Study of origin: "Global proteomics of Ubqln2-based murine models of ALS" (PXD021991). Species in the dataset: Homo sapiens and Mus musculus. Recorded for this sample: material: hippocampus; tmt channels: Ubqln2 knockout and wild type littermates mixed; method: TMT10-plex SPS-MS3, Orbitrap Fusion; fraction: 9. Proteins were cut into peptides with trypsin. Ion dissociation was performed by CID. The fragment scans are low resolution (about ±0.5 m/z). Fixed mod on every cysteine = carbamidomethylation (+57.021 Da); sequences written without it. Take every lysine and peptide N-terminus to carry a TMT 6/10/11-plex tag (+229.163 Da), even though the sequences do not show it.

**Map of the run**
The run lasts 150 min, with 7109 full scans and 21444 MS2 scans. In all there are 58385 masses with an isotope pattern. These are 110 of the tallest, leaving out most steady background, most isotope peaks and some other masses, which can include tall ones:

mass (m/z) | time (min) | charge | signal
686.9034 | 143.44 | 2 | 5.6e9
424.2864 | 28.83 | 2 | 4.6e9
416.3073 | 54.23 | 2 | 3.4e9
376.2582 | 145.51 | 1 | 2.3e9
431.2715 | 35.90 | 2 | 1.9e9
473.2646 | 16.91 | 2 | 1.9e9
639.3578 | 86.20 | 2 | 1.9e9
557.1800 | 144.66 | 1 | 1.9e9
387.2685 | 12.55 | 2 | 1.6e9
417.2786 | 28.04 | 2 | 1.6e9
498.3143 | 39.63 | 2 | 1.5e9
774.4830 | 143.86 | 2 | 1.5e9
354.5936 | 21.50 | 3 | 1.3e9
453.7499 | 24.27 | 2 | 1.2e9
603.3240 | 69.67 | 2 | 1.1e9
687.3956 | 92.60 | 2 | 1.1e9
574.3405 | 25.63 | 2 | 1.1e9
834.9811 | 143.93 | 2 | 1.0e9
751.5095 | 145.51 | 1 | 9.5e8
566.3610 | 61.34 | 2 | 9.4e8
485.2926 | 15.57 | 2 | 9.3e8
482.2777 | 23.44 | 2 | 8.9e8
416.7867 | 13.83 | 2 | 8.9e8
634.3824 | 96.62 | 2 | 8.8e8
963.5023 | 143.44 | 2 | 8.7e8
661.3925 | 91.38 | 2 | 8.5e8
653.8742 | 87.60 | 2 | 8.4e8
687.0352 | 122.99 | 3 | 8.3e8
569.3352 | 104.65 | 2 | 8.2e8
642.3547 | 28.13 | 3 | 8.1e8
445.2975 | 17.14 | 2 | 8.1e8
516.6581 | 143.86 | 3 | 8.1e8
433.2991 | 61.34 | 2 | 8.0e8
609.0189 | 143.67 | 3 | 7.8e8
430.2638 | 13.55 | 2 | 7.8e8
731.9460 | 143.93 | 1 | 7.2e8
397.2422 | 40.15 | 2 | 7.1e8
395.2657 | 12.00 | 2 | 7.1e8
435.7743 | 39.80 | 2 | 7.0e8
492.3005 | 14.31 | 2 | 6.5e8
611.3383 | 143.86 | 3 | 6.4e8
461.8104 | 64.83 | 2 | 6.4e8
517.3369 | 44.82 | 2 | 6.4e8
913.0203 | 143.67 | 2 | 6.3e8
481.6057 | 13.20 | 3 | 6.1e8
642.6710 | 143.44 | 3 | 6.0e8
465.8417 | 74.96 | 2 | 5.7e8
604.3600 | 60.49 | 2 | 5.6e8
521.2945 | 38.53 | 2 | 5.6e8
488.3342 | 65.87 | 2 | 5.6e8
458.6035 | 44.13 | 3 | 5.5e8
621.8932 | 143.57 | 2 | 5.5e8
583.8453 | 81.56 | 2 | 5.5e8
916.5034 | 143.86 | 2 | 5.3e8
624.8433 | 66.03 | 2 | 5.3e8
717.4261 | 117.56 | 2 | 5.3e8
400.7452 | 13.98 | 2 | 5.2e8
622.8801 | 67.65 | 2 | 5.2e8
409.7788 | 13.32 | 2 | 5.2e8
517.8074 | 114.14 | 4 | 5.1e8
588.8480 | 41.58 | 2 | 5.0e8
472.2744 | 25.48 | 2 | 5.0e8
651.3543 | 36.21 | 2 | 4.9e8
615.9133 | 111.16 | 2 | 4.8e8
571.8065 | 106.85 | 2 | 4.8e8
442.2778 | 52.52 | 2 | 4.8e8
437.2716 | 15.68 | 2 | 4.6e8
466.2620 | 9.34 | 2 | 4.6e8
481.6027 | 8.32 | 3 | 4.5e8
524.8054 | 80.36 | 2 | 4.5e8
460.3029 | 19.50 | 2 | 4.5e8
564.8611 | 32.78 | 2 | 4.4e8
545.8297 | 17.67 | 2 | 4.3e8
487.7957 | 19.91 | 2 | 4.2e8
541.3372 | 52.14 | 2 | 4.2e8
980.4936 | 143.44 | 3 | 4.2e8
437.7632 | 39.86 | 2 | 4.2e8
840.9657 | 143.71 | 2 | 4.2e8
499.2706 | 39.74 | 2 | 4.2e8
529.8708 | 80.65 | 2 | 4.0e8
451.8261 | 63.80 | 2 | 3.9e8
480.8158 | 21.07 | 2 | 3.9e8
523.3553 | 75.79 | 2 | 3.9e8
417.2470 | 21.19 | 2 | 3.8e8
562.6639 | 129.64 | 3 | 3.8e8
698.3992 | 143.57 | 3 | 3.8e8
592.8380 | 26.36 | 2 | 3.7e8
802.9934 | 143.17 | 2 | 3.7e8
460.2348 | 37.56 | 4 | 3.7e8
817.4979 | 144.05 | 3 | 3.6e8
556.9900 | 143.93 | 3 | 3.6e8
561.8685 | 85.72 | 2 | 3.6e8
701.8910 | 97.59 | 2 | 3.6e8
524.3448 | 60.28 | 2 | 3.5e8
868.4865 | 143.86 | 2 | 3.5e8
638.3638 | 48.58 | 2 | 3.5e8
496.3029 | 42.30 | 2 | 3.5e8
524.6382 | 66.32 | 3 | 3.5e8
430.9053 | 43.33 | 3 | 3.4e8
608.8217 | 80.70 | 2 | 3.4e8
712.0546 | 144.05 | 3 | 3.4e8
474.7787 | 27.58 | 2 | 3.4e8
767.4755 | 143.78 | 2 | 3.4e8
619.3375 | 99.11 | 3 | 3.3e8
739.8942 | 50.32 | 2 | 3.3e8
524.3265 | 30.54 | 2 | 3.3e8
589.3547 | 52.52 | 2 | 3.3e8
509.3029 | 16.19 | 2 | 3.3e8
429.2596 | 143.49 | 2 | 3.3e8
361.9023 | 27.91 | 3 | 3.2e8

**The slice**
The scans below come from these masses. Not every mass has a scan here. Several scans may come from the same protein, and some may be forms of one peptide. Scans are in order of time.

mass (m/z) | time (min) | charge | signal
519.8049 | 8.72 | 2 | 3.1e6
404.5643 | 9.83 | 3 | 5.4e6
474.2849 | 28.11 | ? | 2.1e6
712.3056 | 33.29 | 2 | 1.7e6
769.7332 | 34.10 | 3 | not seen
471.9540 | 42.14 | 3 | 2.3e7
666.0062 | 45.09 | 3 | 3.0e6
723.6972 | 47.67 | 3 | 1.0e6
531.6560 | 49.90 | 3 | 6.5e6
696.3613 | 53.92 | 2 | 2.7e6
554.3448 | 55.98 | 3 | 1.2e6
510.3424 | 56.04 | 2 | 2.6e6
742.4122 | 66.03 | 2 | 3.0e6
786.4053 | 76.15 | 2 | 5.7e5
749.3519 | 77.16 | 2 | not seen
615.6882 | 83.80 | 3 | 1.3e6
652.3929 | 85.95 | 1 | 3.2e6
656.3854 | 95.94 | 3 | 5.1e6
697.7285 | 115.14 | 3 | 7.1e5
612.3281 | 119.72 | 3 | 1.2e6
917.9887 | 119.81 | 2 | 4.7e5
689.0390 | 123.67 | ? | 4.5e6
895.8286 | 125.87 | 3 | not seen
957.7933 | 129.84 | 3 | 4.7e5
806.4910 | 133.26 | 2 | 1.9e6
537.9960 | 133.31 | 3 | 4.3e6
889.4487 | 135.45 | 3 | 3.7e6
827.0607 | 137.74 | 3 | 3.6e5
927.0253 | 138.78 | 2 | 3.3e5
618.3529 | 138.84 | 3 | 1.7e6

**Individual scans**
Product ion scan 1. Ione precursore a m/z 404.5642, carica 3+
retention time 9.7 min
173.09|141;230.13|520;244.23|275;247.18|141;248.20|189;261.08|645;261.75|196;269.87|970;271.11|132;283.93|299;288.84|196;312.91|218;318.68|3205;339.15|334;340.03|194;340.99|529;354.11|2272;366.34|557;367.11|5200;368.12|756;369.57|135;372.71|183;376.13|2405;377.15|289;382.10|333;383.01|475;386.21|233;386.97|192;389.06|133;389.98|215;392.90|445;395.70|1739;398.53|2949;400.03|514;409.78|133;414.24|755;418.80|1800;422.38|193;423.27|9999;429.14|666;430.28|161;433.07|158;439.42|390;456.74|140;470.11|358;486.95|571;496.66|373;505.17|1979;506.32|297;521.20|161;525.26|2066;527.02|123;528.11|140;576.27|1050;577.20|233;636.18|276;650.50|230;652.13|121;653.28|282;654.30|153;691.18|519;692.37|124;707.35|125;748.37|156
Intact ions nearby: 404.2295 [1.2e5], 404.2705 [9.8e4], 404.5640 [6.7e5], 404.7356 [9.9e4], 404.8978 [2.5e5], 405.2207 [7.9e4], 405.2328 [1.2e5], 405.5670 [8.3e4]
Potential peptides:
  HPGDAEK (very high)
Ion assignments: 376.13 = y1; 505.17 = y2; 576.27 = y3; 691.18 = y4; 423.27 = y6²⁺; 367.11 = b1; 261.08 = b3²⁺; 636.18 = b4; 318.68 = b4²⁺; 354.11 = b5²⁺; 418.80 = b6²⁺; 339.15 = a1; 398.53 = precursor-H2O³⁺; 368.12 = b1 iso1; 377.15 = y1 iso1; 506.32 = y2 iso1; 577.20 = y3 iso1; 692.37 = y4 iso1

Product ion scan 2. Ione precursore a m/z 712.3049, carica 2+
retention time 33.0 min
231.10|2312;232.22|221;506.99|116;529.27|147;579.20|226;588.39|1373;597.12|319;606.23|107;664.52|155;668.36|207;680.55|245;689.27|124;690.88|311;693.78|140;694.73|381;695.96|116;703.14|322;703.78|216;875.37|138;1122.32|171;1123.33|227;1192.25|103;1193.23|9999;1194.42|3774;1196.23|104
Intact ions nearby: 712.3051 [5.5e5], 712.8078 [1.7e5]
Potential peptides:
  AEVCADCSAPD (very high)
Ion assignments: 231.10 = y2; 1123.33 = y10; 529.27 = b3; 689.27 = b4; 875.37 = b6; 703.14 = precursor-H2O²⁺

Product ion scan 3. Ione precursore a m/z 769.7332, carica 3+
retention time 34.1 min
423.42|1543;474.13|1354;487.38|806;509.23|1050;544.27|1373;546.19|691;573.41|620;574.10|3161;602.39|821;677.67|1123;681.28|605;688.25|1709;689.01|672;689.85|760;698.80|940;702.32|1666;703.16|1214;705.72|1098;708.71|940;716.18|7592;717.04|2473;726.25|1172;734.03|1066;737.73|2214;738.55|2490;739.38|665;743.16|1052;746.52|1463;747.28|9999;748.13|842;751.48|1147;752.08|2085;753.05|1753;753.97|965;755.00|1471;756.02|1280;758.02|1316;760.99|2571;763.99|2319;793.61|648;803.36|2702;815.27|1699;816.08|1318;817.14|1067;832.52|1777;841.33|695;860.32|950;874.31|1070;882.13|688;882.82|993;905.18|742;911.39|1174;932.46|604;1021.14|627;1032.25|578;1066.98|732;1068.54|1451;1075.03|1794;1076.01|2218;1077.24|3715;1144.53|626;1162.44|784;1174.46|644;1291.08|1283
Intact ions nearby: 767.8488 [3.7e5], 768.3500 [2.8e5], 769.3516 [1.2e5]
Potential peptides:
  KEETAESSGDLGTGPQSR (very high)
Ion assignments: 487.38 = y4; 544.27 = y5; 702.32 = y7; 815.27 = y8; 681.28 = y14²⁺; 716.18 = b2; 423.42 = b3²⁺; 509.23 = b5²⁺; 574.10 = b6²⁺; 747.28 = b10²⁺; 803.36 = b11²⁺; 882.82 = b13²⁺; 911.39 = b14²⁺; 1066.98 = b17²⁺; 1144.53 = y12-NH3; 763.99 = precursor-H2O³⁺; 717.04 = b2 iso1

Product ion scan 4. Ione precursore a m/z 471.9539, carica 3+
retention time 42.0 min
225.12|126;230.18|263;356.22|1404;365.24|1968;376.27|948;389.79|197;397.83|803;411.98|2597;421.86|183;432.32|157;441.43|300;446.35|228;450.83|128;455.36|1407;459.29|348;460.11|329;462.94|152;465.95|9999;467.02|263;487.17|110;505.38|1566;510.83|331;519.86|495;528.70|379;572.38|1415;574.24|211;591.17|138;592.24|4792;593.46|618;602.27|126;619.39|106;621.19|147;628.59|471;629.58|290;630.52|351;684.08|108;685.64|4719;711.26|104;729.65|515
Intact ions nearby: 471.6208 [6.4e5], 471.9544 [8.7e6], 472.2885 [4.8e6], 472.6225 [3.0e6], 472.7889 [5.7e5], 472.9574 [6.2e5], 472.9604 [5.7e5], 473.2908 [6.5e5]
Potential peptides:
  QTLLHSEK (very high)
Ion assignments: 376.27 = y1; 505.38 = y2; 592.24 = y3; 365.24 = y4²⁺; 459.29 = b2; 572.38 = b3; 685.64 = b4; 411.98 = b5²⁺; 455.36 = b6²⁺; 356.22 = y4-H2O²⁺; 446.35 = b6-H2O²⁺; 510.83 = b7-H2O²⁺; 465.95 = precursor-H2O³⁺

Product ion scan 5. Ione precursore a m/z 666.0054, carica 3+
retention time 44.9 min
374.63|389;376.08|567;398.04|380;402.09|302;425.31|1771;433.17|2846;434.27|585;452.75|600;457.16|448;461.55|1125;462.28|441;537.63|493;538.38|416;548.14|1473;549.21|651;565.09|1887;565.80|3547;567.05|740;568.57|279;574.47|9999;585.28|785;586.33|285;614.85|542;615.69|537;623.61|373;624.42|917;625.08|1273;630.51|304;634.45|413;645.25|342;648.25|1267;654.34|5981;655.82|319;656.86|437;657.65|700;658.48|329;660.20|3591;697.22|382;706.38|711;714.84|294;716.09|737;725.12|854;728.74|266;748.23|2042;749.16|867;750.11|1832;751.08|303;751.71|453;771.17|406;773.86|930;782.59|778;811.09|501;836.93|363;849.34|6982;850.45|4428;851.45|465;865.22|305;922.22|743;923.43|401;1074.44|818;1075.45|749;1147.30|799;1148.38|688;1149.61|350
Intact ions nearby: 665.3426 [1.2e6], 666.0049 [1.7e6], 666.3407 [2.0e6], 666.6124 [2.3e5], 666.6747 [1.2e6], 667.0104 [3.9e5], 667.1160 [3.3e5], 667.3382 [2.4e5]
Potential peptides:
  QVQYTPQGDSDDGK (very high)
Ion assignments: 376.08 = y1; 433.17 = y2; 548.14 = y3; 750.11 = y5; 865.22 = y6; 922.22 = y7; 461.55 = y7²⁺; 1147.30 = y9; 574.47 = y9²⁺; 625.08 = y10²⁺; 457.16 = b2; 585.28 = b3; 748.23 = b4; 849.34 = b5; 425.31 = b5²⁺; 1074.44 = b7; 537.63 = b7²⁺; 623.61 = b9²⁺; 725.12 = b11²⁺; 565.09 = y9-H2O²⁺; 660.20 = precursor-H2O³⁺; 434.27 = y2 iso1; 549.21 = y3 iso1; 586.33 = b3 iso1; 749.16 = b4 iso1; 751.08 = y5 iso1; 850.45 = b5 iso1; 1148.38 = y9 iso1

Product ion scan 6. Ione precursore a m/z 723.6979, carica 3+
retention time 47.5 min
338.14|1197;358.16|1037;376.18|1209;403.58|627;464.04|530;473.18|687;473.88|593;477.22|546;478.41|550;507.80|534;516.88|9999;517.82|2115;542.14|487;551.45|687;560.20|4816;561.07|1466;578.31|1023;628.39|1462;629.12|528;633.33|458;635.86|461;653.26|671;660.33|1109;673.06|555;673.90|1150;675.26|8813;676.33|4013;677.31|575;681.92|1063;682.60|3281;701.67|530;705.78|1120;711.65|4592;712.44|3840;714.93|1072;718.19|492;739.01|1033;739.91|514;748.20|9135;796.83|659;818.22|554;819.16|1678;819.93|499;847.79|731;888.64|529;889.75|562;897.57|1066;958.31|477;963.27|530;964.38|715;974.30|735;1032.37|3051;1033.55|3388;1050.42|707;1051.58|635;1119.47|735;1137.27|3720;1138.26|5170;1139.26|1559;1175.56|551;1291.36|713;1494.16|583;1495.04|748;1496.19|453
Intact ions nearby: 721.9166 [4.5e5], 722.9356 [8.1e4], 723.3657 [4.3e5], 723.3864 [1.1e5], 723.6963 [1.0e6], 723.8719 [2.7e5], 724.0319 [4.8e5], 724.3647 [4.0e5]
Potential peptides:
  SENSSTQSSPEMPTTK (very high)
Ion assignments: 376.18 = y1; 477.22 = y2; 578.31 = y3; 675.26 = y4; 338.14 = y4²⁺; 403.58 = y5²⁺; 1032.37 = y7; 1119.47 = y8; 718.19 = y11²⁺; 963.27 = b7; 1050.42 = b8; 1137.27 = b9; 682.60 = b11²⁺; 748.20 = b12²⁺; 897.57 = b15²⁺; 358.16 = y1-H2O; 542.14 = b3-H2O; 629.12 = b4-H2O; 818.22 = b6-NH3; 739.01 = b12-H2O²⁺; 516.88 = y7²⁺ or b8-H2O²⁺; 560.20 = b3 or y8²⁺; 676.33 = y4 iso1

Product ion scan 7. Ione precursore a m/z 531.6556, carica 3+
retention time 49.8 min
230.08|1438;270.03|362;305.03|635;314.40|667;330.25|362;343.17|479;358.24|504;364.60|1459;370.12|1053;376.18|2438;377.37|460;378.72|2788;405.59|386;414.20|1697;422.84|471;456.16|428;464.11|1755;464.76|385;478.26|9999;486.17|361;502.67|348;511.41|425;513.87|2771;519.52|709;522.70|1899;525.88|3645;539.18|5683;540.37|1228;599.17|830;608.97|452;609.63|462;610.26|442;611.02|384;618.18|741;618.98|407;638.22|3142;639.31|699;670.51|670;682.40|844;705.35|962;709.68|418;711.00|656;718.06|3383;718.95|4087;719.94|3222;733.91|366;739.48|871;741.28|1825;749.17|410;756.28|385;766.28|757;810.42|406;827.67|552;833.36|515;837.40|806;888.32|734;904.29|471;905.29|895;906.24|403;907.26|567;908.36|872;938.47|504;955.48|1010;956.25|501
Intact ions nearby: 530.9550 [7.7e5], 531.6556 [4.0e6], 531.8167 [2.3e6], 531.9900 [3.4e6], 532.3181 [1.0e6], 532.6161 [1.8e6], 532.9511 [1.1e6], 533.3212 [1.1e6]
Potential peptides:
  RLQEAQVYK (very high)
Ion assignments: 376.18 = y1; 539.18 = y2; 638.22 = y3; 766.28 = y4; 837.40 = y5; 756.28 = b4; 378.72 = b4²⁺; 414.20 = b5²⁺; 955.48 = b6; 478.26 = b6²⁺; 610.26 = b3-NH3; 599.17 = a3; 370.12 = b4-NH3²⁺ or b4-H2O²⁺; 525.88 = precursor-H2O³⁺; 377.37 = y1 iso1; 540.37 = y2 iso1; 639.31 = y3 iso1

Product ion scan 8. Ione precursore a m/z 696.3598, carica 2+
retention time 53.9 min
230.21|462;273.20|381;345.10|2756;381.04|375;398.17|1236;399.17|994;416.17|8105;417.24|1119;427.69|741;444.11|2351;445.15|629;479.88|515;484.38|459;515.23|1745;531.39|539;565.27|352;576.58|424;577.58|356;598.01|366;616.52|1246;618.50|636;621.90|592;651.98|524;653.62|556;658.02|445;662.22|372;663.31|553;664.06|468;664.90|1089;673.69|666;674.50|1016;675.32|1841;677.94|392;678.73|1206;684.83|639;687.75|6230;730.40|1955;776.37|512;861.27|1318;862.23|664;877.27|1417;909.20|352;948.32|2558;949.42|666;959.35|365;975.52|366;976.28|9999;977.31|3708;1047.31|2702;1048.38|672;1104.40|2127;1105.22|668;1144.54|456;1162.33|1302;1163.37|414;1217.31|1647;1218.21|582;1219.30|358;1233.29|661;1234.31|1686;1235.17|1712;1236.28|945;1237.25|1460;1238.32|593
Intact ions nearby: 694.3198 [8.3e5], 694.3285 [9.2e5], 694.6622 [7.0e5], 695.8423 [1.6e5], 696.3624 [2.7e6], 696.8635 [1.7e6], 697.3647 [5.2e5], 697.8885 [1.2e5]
Potential peptides:
  DVATNMDQIR (very high)
Ion assignments: 662.22 = y5; 776.37 = y6; 877.27 = y7; 948.32 = y8; 1047.31 = y9; 345.10 = b1; 444.11 = b2; 515.23 = b3; 730.40 = b5; 861.27 = b6; 976.28 = b7; 1104.40 = b8; 398.17 = y3-H2O; 959.35 = b7-NH3; 416.17 = y3 or a2; 445.15 = b2 iso1; 862.23 = b6 iso1; 949.42 = y8 iso1; 977.31 = b7 iso1; 1048.38 = y9 iso1; 1105.22 = b8 iso1

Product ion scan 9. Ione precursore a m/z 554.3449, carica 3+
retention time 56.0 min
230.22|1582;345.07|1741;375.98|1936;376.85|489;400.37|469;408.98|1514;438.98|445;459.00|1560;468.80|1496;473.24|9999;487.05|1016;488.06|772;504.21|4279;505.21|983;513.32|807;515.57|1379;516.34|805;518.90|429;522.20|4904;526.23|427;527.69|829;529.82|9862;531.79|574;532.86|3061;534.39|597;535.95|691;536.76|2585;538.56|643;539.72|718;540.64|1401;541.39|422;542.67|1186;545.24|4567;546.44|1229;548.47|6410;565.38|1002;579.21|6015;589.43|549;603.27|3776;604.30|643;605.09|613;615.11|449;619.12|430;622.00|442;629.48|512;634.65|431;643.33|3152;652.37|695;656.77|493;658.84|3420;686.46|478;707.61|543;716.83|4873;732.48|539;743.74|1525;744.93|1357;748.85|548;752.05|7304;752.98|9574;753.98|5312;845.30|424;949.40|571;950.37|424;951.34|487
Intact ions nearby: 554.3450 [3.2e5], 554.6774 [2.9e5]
Potential peptides:
  DKNELVQK (very high)
Ion assignments: 504.21 = y2; 603.27 = y3; 658.84 = y7²⁺; 345.07 = b1; 408.98 = b3²⁺; 473.24 = b4²⁺; 529.82 = b5²⁺; 579.21 = b6²⁺; 643.33 = b7²⁺; 548.47 = precursor-H2O³⁺; 505.21 = y2 iso1; 604.30 = y3 iso1

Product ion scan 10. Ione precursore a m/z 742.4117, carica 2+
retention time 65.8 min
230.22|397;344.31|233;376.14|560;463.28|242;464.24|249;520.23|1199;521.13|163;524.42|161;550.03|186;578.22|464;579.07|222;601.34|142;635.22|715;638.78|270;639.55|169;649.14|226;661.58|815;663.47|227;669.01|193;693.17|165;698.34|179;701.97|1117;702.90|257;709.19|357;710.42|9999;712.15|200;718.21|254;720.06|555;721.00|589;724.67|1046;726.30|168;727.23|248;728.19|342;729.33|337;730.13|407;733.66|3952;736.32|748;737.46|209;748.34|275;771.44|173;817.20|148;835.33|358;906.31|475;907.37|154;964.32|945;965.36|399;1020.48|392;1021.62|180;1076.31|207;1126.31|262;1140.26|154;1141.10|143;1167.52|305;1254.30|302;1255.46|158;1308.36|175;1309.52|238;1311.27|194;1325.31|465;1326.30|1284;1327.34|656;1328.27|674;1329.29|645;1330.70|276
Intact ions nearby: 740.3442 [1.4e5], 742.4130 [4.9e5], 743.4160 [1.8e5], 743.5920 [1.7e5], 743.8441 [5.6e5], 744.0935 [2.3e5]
Potential peptides:
  SFNGLSEGSK (very high)
Ion assignments: 376.14 = y1; 463.28 = y2; 520.23 = y3; 649.14 = y4; 736.32 = y5; 906.31 = y7; 1020.48 = y8; 1167.52 = y9; 464.24 = b2; 578.22 = b3; 635.22 = b4; 748.34 = b5; 835.33 = b6; 964.32 = b7; 718.21 = y5-H2O; 733.66 = precursor-H2O²⁺; 521.13 = y3 iso1; 579.07 = b3 iso1; 737.46 = y5 iso1; 907.37 = y7 iso1; 965.36 = b7 iso1; 1021.62 = y8 iso1

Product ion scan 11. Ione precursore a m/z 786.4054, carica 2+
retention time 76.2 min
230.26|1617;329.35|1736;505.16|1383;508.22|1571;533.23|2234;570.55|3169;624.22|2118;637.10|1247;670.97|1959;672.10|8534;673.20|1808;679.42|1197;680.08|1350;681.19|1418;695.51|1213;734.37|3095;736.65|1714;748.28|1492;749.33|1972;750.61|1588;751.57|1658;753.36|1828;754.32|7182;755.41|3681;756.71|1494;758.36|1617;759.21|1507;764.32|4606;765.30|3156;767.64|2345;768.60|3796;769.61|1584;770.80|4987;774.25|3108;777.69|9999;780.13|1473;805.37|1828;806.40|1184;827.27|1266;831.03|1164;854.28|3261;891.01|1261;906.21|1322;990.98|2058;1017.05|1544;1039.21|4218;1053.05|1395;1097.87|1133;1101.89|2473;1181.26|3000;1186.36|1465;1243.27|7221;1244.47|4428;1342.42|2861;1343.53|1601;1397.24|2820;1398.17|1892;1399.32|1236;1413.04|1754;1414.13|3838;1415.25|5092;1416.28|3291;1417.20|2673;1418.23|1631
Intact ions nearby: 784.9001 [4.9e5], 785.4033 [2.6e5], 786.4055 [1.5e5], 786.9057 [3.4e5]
Potential peptides:
  VGFSNATFQSER (very high)
Ion assignments: 1039.21 = y9; 1186.36 = y10; 1243.27 = y11; 533.23 = b3; 734.37 = b5; 805.37 = b6; 906.21 = b7; 1181.26 = b9; 505.16 = a3; 806.40 = b6 iso1

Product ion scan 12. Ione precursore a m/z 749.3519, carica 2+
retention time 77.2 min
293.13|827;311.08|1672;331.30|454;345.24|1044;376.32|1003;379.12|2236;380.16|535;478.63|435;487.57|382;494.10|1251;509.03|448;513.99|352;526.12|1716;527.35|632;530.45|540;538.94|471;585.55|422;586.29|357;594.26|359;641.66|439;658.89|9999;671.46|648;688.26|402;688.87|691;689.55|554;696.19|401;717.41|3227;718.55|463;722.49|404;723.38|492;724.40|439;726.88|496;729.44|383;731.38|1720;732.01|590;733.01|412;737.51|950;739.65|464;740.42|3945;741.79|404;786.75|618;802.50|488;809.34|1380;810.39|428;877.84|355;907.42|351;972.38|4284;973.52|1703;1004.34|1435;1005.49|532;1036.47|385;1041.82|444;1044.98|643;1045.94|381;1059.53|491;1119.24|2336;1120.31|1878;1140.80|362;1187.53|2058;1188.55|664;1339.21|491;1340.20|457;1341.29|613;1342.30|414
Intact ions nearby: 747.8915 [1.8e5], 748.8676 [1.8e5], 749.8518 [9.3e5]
Potential peptides:
  YESSLYSQEY (very high)
Ion assignments: 311.08 = y2; 526.12 = y4; 696.19 = b4; 809.34 = b5; 972.38 = b6; 1059.53 = b7; 1187.53 = b8; 293.13 = y2-H2O; 509.03 = y4-NH3; 494.10 = a2; 740.42 = precursor-H2O²⁺; 810.39 = b5 iso1; 973.52 = b6 iso1; 1188.55 = b8 iso1

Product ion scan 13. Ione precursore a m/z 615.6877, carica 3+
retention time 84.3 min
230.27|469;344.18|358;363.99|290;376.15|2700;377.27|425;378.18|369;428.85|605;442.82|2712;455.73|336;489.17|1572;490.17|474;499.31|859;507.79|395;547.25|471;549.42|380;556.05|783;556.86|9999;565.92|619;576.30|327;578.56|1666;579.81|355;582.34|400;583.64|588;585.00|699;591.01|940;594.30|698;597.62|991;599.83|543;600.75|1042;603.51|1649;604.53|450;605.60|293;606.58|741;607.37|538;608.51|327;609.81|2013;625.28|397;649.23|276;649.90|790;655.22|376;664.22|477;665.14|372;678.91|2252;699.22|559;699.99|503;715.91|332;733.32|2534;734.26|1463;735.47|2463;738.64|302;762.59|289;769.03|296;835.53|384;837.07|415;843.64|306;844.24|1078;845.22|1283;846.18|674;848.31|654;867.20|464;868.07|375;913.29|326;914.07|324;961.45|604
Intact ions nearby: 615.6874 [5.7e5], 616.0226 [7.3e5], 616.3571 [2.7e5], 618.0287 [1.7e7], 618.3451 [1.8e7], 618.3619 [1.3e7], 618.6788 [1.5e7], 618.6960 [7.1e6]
Potential peptides:
  RQQLELDDELK (very high)
Ion assignments: 376.15 = y1; 489.17 = y2; 733.32 = y4; 848.31 = y5; 961.45 = y6; 442.82 = b5²⁺; 499.31 = b6²⁺; 556.86 = b7²⁺; 678.91 = b9²⁺; 735.47 = b10²⁺; 625.28 = b3-NH3; 609.81 = precursor-H2O³⁺; 377.27 = y1 iso1; 490.17 = y2 iso1; 734.26 = y4 iso1

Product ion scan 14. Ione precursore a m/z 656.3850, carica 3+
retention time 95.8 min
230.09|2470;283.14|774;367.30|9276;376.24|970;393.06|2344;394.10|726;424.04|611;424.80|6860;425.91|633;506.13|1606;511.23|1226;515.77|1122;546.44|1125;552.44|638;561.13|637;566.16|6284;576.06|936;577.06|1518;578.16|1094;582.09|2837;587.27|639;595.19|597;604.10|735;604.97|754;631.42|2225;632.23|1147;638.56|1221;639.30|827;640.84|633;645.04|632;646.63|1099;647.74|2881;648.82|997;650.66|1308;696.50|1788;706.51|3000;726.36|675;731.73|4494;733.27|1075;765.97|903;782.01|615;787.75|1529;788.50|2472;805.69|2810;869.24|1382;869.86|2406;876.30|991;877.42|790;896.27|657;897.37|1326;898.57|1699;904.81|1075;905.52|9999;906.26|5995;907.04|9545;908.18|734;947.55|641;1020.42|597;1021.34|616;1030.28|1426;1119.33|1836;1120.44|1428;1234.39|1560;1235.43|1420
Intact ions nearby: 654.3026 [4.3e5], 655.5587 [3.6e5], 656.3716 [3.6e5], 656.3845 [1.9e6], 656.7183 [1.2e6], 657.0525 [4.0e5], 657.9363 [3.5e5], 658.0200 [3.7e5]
Potential peptides:
  YLAEVAAGDDKK (very high)
Ion assignments: 376.24 = y1; 733.27 = y2; 367.30 = y2²⁺; 424.80 = y3²⁺; 1020.42 = y5; 546.44 = y6²⁺; 582.09 = y7²⁺; 631.42 = y8²⁺; 731.73 = y10²⁺; 393.06 = b1; 506.13 = b2; 577.06 = b3; 706.51 = b4; 876.30 = b6; 947.55 = b7; 1119.33 = b9; 1234.39 = b10; 394.10 = b1 iso1; 1120.44 = b9 iso1; 1235.43 = b10 iso1

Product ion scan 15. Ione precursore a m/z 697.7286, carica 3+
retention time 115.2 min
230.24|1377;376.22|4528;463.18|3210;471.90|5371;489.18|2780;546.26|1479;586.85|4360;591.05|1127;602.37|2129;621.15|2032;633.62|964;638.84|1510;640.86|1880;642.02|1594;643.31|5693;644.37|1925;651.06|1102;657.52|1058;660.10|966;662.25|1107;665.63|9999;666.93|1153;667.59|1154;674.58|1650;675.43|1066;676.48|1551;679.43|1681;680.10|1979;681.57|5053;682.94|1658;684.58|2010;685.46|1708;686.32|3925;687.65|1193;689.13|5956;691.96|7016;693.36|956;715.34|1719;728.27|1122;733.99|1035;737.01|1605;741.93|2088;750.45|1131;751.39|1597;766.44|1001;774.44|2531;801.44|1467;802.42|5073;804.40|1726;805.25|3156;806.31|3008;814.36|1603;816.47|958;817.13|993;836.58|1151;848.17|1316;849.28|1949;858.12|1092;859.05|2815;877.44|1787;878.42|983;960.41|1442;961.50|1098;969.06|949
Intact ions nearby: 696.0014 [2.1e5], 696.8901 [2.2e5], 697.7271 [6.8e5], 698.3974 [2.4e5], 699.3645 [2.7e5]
Potential peptides:
  GRDPTADVMLLTQSK as its M+1 isotope (very high)
Ion assignments: 376.22 = y1; 463.18 = y2; 591.05 = y3; 805.25 = y5; 471.90 = b7²⁺; 586.85 = b9²⁺; 643.31 = b10²⁺; 750.45 = b12²⁺; 814.36 = b13²⁺; 858.12 = b14²⁺

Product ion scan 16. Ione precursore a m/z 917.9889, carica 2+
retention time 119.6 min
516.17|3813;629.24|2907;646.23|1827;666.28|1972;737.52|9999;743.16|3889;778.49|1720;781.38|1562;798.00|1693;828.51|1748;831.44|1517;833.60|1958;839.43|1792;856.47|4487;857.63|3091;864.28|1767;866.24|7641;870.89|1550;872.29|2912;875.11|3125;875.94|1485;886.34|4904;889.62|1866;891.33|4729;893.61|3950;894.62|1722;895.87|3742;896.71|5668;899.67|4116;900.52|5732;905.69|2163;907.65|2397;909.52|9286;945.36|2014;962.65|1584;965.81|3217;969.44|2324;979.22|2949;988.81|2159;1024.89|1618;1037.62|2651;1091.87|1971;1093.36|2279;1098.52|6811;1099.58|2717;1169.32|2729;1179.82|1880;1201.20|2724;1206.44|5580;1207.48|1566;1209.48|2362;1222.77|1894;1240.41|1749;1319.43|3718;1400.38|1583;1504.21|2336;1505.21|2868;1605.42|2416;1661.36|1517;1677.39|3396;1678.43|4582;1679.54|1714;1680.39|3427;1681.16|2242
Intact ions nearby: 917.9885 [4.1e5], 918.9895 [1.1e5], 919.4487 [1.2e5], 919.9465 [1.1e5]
Potential peptides:
  TGQLNLIEAACYPR (very high)
Ion assignments: 666.28 = y5; 866.24 = y7; 979.22 = y8; 1206.44 = y10; 1319.43 = y11; 516.17 = b3; 629.24 = b4; 743.16 = b5; 856.47 = b6; 969.44 = b7; 1098.52 = b8; 1240.41 = b10; 839.43 = b6-NH3; 828.51 = a6; 857.63 = b6 iso1; 1099.58 = b8 iso1; 1207.48 = y10 iso1

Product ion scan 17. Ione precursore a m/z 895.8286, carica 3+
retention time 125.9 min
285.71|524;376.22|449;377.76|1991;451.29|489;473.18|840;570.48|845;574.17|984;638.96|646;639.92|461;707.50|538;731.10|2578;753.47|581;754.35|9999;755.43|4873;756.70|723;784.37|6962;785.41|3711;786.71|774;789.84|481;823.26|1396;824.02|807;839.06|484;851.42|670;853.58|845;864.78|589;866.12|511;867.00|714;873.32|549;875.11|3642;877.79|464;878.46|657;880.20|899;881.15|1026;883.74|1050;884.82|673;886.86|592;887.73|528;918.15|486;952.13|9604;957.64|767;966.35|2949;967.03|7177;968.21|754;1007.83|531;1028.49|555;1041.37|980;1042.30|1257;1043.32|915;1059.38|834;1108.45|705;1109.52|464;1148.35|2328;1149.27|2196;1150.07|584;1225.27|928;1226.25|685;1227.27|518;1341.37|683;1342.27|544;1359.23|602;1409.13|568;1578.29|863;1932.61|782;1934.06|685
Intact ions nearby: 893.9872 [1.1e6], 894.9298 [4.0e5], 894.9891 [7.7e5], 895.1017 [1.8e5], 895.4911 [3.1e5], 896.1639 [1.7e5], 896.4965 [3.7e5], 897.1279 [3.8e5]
Potential peptides:
  VSSAPIPCPSPSPAPSAVPSPPK (very high)
Ion assignments: 376.22 = y1; 473.18 = y2; 570.48 = y3; 285.71 = y3²⁺; 754.35 = y5; 377.76 = y5²⁺; 853.58 = y6; 1108.45 = y9; 638.96 = y11²⁺; 731.10 = y13²⁺; 823.26 = y15²⁺; 1007.83 = y18²⁺; 574.17 = b4; 784.37 = b6; 1041.37 = b8; 1225.27 = b10; 966.35 = b18²⁺; 881.15 = b16²⁺ or b7; 755.43 = y5 iso1; 785.41 = b6 iso1; 1109.52 = y9 iso1; 1226.25 = b10 iso1

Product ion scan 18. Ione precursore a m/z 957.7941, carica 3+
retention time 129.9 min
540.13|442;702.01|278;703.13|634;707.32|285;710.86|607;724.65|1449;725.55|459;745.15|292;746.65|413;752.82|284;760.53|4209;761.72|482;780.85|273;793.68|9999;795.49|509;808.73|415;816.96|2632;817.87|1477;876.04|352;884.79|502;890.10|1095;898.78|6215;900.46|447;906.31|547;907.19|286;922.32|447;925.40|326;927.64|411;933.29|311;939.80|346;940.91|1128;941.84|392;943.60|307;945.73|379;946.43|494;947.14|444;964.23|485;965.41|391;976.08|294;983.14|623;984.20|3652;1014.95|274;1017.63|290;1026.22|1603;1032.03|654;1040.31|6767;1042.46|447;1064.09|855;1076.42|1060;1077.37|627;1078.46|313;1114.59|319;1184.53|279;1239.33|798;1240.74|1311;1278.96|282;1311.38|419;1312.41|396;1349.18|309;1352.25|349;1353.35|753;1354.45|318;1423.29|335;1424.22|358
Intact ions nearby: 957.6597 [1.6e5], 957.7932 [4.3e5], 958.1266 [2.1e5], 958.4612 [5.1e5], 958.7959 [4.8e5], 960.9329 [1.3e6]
Potential peptides:
  CDENSTFNNHALYLGLPCCK (high)
Ion assignments: 906.31 = y5; 1076.42 = y7; 780.85 = y11²⁺; 1311.38 = b9; 724.65 = b10²⁺; 760.53 = b11²⁺; 816.96 = b12²⁺; 898.78 = b13²⁺; 1040.31 = b16²⁺; 890.10 = b13-NH3²⁺; 907.19 = y5 iso1; 1077.37 = y7 iso1; 1312.41 = b9 iso1

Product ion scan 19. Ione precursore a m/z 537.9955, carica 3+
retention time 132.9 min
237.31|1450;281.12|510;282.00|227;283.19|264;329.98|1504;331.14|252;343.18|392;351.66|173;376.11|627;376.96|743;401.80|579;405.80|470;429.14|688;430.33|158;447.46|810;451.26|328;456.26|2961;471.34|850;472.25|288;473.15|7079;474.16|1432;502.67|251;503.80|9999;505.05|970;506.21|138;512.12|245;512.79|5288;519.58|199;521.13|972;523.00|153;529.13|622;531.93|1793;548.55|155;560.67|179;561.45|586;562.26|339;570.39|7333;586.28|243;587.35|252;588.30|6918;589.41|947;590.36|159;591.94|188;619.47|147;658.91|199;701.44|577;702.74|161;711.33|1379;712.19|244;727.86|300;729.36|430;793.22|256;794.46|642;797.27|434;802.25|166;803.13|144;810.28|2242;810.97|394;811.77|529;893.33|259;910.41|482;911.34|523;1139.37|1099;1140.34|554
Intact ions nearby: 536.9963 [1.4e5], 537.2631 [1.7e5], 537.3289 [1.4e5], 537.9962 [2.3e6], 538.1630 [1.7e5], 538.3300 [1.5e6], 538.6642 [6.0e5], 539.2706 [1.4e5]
Potential peptides:
  IPDGVVTLDPK (very high)
Ion assignments: 376.11 = y1; 473.15 = y2; 237.31 = y2²⁺; 588.30 = y3; 701.44 = y4; 802.25 = y5; 401.80 = y5²⁺; 451.26 = y6²⁺; 529.13 = y8²⁺; 343.18 = b1; 711.33 = b5; 810.28 = b6; 405.80 = b6²⁺; 911.34 = b7; 512.79 = b8²⁺; 1139.37 = b9; 570.39 = b9²⁺; 447.46 = b7-H2O²⁺; 503.80 = b8-H2O²⁺; 456.26 = b7²⁺ or y2-NH3; 531.93 = precursor-H2O³⁺; 474.16 = y2 iso1; 589.41 = y3 iso1; 712.19 = b5 iso1; 1140.34 = b9 iso1

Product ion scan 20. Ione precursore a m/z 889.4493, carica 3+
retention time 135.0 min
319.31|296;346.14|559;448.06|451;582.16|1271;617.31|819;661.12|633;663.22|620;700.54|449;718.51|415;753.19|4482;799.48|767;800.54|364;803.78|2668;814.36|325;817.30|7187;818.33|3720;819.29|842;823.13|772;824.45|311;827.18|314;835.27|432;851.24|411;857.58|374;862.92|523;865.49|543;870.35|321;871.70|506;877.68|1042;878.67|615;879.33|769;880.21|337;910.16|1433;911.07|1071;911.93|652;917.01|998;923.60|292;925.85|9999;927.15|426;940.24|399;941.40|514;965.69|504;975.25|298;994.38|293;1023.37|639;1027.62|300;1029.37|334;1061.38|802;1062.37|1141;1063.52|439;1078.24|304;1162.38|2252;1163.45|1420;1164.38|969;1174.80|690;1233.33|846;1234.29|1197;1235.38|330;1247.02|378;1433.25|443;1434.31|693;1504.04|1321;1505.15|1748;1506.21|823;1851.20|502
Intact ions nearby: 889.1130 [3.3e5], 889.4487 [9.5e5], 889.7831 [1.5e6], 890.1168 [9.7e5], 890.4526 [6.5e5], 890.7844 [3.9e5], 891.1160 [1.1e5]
Potential peptides:
  GVSASSVPFTPSSPLLSCSQEGSR (very high)
Ion assignments: 448.06 = y4; 663.22 = y6; 823.13 = y7; 910.16 = y8; 1023.37 = y9; 1233.33 = y11; 617.31 = y11²⁺; 661.12 = y12²⁺; 753.19 = y14²⁺; 803.78 = y15²⁺; 925.85 = y17²⁺; 975.25 = y18²⁺; 1062.37 = y20²⁺; 817.30 = b7; 1061.38 = b9; 1162.38 = b10; 582.16 = b10²⁺; 917.01 = y17-NH3²⁺; 818.33 = b7 iso1; 911.07 = y8 iso1; 1163.45 = b10 iso1

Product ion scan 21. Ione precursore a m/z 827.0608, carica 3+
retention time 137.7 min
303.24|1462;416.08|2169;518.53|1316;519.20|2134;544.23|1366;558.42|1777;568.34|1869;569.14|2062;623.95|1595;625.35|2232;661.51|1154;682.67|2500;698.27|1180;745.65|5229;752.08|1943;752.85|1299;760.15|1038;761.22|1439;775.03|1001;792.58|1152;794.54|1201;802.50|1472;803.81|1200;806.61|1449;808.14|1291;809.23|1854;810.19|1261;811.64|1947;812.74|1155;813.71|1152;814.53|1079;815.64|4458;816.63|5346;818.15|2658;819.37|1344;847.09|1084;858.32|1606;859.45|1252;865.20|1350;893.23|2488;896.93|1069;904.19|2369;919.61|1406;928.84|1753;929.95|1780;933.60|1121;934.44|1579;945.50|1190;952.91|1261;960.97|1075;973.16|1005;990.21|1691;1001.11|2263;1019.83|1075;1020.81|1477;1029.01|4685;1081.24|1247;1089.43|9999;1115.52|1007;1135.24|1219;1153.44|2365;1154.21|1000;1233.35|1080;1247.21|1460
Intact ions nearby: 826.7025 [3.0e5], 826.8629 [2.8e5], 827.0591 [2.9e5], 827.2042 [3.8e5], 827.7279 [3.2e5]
Potential peptides:
  CLEILEQMNEDDSEQLQR (very high)
Ion assignments: 416.08 = y3; 544.23 = y4; 760.15 = y6; 990.21 = y8; 1233.35 = y10; 682.67 = y11²⁺; 858.32 = b5; 1115.52 = b7; 745.65 = b10²⁺; 1089.43 = b16²⁺

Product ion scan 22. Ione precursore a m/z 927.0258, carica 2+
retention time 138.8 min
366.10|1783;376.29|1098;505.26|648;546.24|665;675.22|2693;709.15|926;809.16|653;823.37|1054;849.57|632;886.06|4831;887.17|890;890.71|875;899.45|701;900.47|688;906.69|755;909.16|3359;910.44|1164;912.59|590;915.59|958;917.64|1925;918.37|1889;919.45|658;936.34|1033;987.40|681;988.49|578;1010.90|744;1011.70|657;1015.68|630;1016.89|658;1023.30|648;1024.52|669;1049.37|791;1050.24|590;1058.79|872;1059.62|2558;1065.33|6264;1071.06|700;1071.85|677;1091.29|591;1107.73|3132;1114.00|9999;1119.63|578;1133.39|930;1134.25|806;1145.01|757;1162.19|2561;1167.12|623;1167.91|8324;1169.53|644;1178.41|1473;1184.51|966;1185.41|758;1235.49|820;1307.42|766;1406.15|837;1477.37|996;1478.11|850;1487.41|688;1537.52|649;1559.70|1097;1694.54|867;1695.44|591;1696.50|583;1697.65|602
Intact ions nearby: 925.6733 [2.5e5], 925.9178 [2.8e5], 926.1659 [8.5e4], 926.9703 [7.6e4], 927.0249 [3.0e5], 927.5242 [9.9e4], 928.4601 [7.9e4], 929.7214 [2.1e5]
Potential peptides:
  STQYNILEGLEK (very high)
Ion assignments: 376.29 = y1; 505.26 = y2; 675.22 = y4; 1307.42 = y9; 546.24 = b3; 709.15 = b4; 823.37 = b5; 936.34 = b6; 1049.37 = b7; 1178.41 = b8; 1235.49 = b9; 1477.37 = b11; 899.45 = y6-H2O; 1050.24 = b7 iso1

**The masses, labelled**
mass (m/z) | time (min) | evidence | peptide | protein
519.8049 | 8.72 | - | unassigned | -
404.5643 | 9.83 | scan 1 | HPGDAEK | Dock3
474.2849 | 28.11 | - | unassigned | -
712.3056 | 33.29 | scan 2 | AEVCADCSAPD | Git1
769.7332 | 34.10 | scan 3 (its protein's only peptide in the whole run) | KEETAESSGDLGTGPQSR | Slc35f3 (rests on one peptide)
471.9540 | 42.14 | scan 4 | QTLLHSEK | Ppp1r12a
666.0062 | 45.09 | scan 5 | QVQYTPQGDSDDGK | Gls
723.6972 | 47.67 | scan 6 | SENSSTQSSPEMPTTK | Rap1gap
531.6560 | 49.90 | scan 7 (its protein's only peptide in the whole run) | RLQEAQVYK | Ttc9c (rests on one peptide)
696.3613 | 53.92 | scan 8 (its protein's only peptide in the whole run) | DVATNMDQIR | Sash1 (rests on one peptide)
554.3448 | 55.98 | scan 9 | DKNELVQK | Ywhaz
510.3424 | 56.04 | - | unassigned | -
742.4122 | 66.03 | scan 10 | SFNGLSEGSK | Map1b
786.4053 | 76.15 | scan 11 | VGFSNATFQSER | Gls
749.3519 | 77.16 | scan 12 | YESSLYSQEY | Map1b
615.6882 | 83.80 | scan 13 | RQQLELDDELK | Becn1
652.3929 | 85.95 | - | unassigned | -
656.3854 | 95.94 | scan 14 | YLAEVAAGDDKK | Ywhaz
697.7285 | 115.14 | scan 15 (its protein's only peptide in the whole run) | GRDPTADVMLLTQSK as its M+1 isotope | Sash1 (rests on one peptide)
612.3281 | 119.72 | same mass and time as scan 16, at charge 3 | TGQLNLIEAACYPR | Hectd4
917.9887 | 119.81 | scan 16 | TGQLNLIEAACYPR | Hectd4
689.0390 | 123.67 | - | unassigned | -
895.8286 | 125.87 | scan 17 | VSSAPIPCPSPSPAPSAVPSPPK | Bag3
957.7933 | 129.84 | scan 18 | CDENSTFNNHALYLGLPCCK | Dock3
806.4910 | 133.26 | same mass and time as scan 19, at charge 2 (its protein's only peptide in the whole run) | IPDGVVTLDPK | Clstn1 (rests on one peptide)
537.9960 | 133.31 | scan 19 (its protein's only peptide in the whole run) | IPDGVVTLDPK | Clstn1 (rests on one peptide)
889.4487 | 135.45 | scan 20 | GVSASSVPFTPSSPLLSCSQEGSR | Git1
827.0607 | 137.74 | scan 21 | CLEILEQMNEDDSEQLQR | Becn1
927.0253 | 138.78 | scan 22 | STQYNILEGLEK | Map1b
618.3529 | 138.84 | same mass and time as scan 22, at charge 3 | STQYNILEGLEK | Map1b

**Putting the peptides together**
- Scans 1 and 18: 2 peptides of Dedicator of cytokinesis protein 3 (Dock3, Q8CIQ7). These scans cover residues 550-569 and 1569-1575 of its 2027 residues.
- Scans 2 and 20: 2 peptides of ARF GTPase-activating protein GIT1 (Git1, Q68FF6). These scans cover residues 8-18 and 568-591 of its 770 residues.
- Scans 5 and 11: 2 peptides of Glutaminase kidney isoform, mitochondrial (Gls, D3Z7P3). These scans cover residues 376-387 and 648-661 of its 674 residues.
- Scans 8 and 15: 2 peptides of SAM and SH3 domain-containing protein 1 (Sash1, F8VQK5). These scans cover residues 875-889 and 1123-1132 of its 1230 residues.
- Scans 9 and 14: 2 peptides of 14-3-3 protein zeta/delta (Ywhaz, P63101). These scans cover residues 2-9 and 128-139 of its 245 residues.
- Scans 10, 12 and 22: 3 peptides of Microtubule-associated protein 1B (Map1b, P14873). These scans cover residues 493-504, 1162-1171 and 1178-1187 of its 2464 residues.
- Scans 13 and 21: 2 peptides of Beclin-1 (Becn1, O88597). These scans cover residues 163-180 and 236-246 of its 448 residues.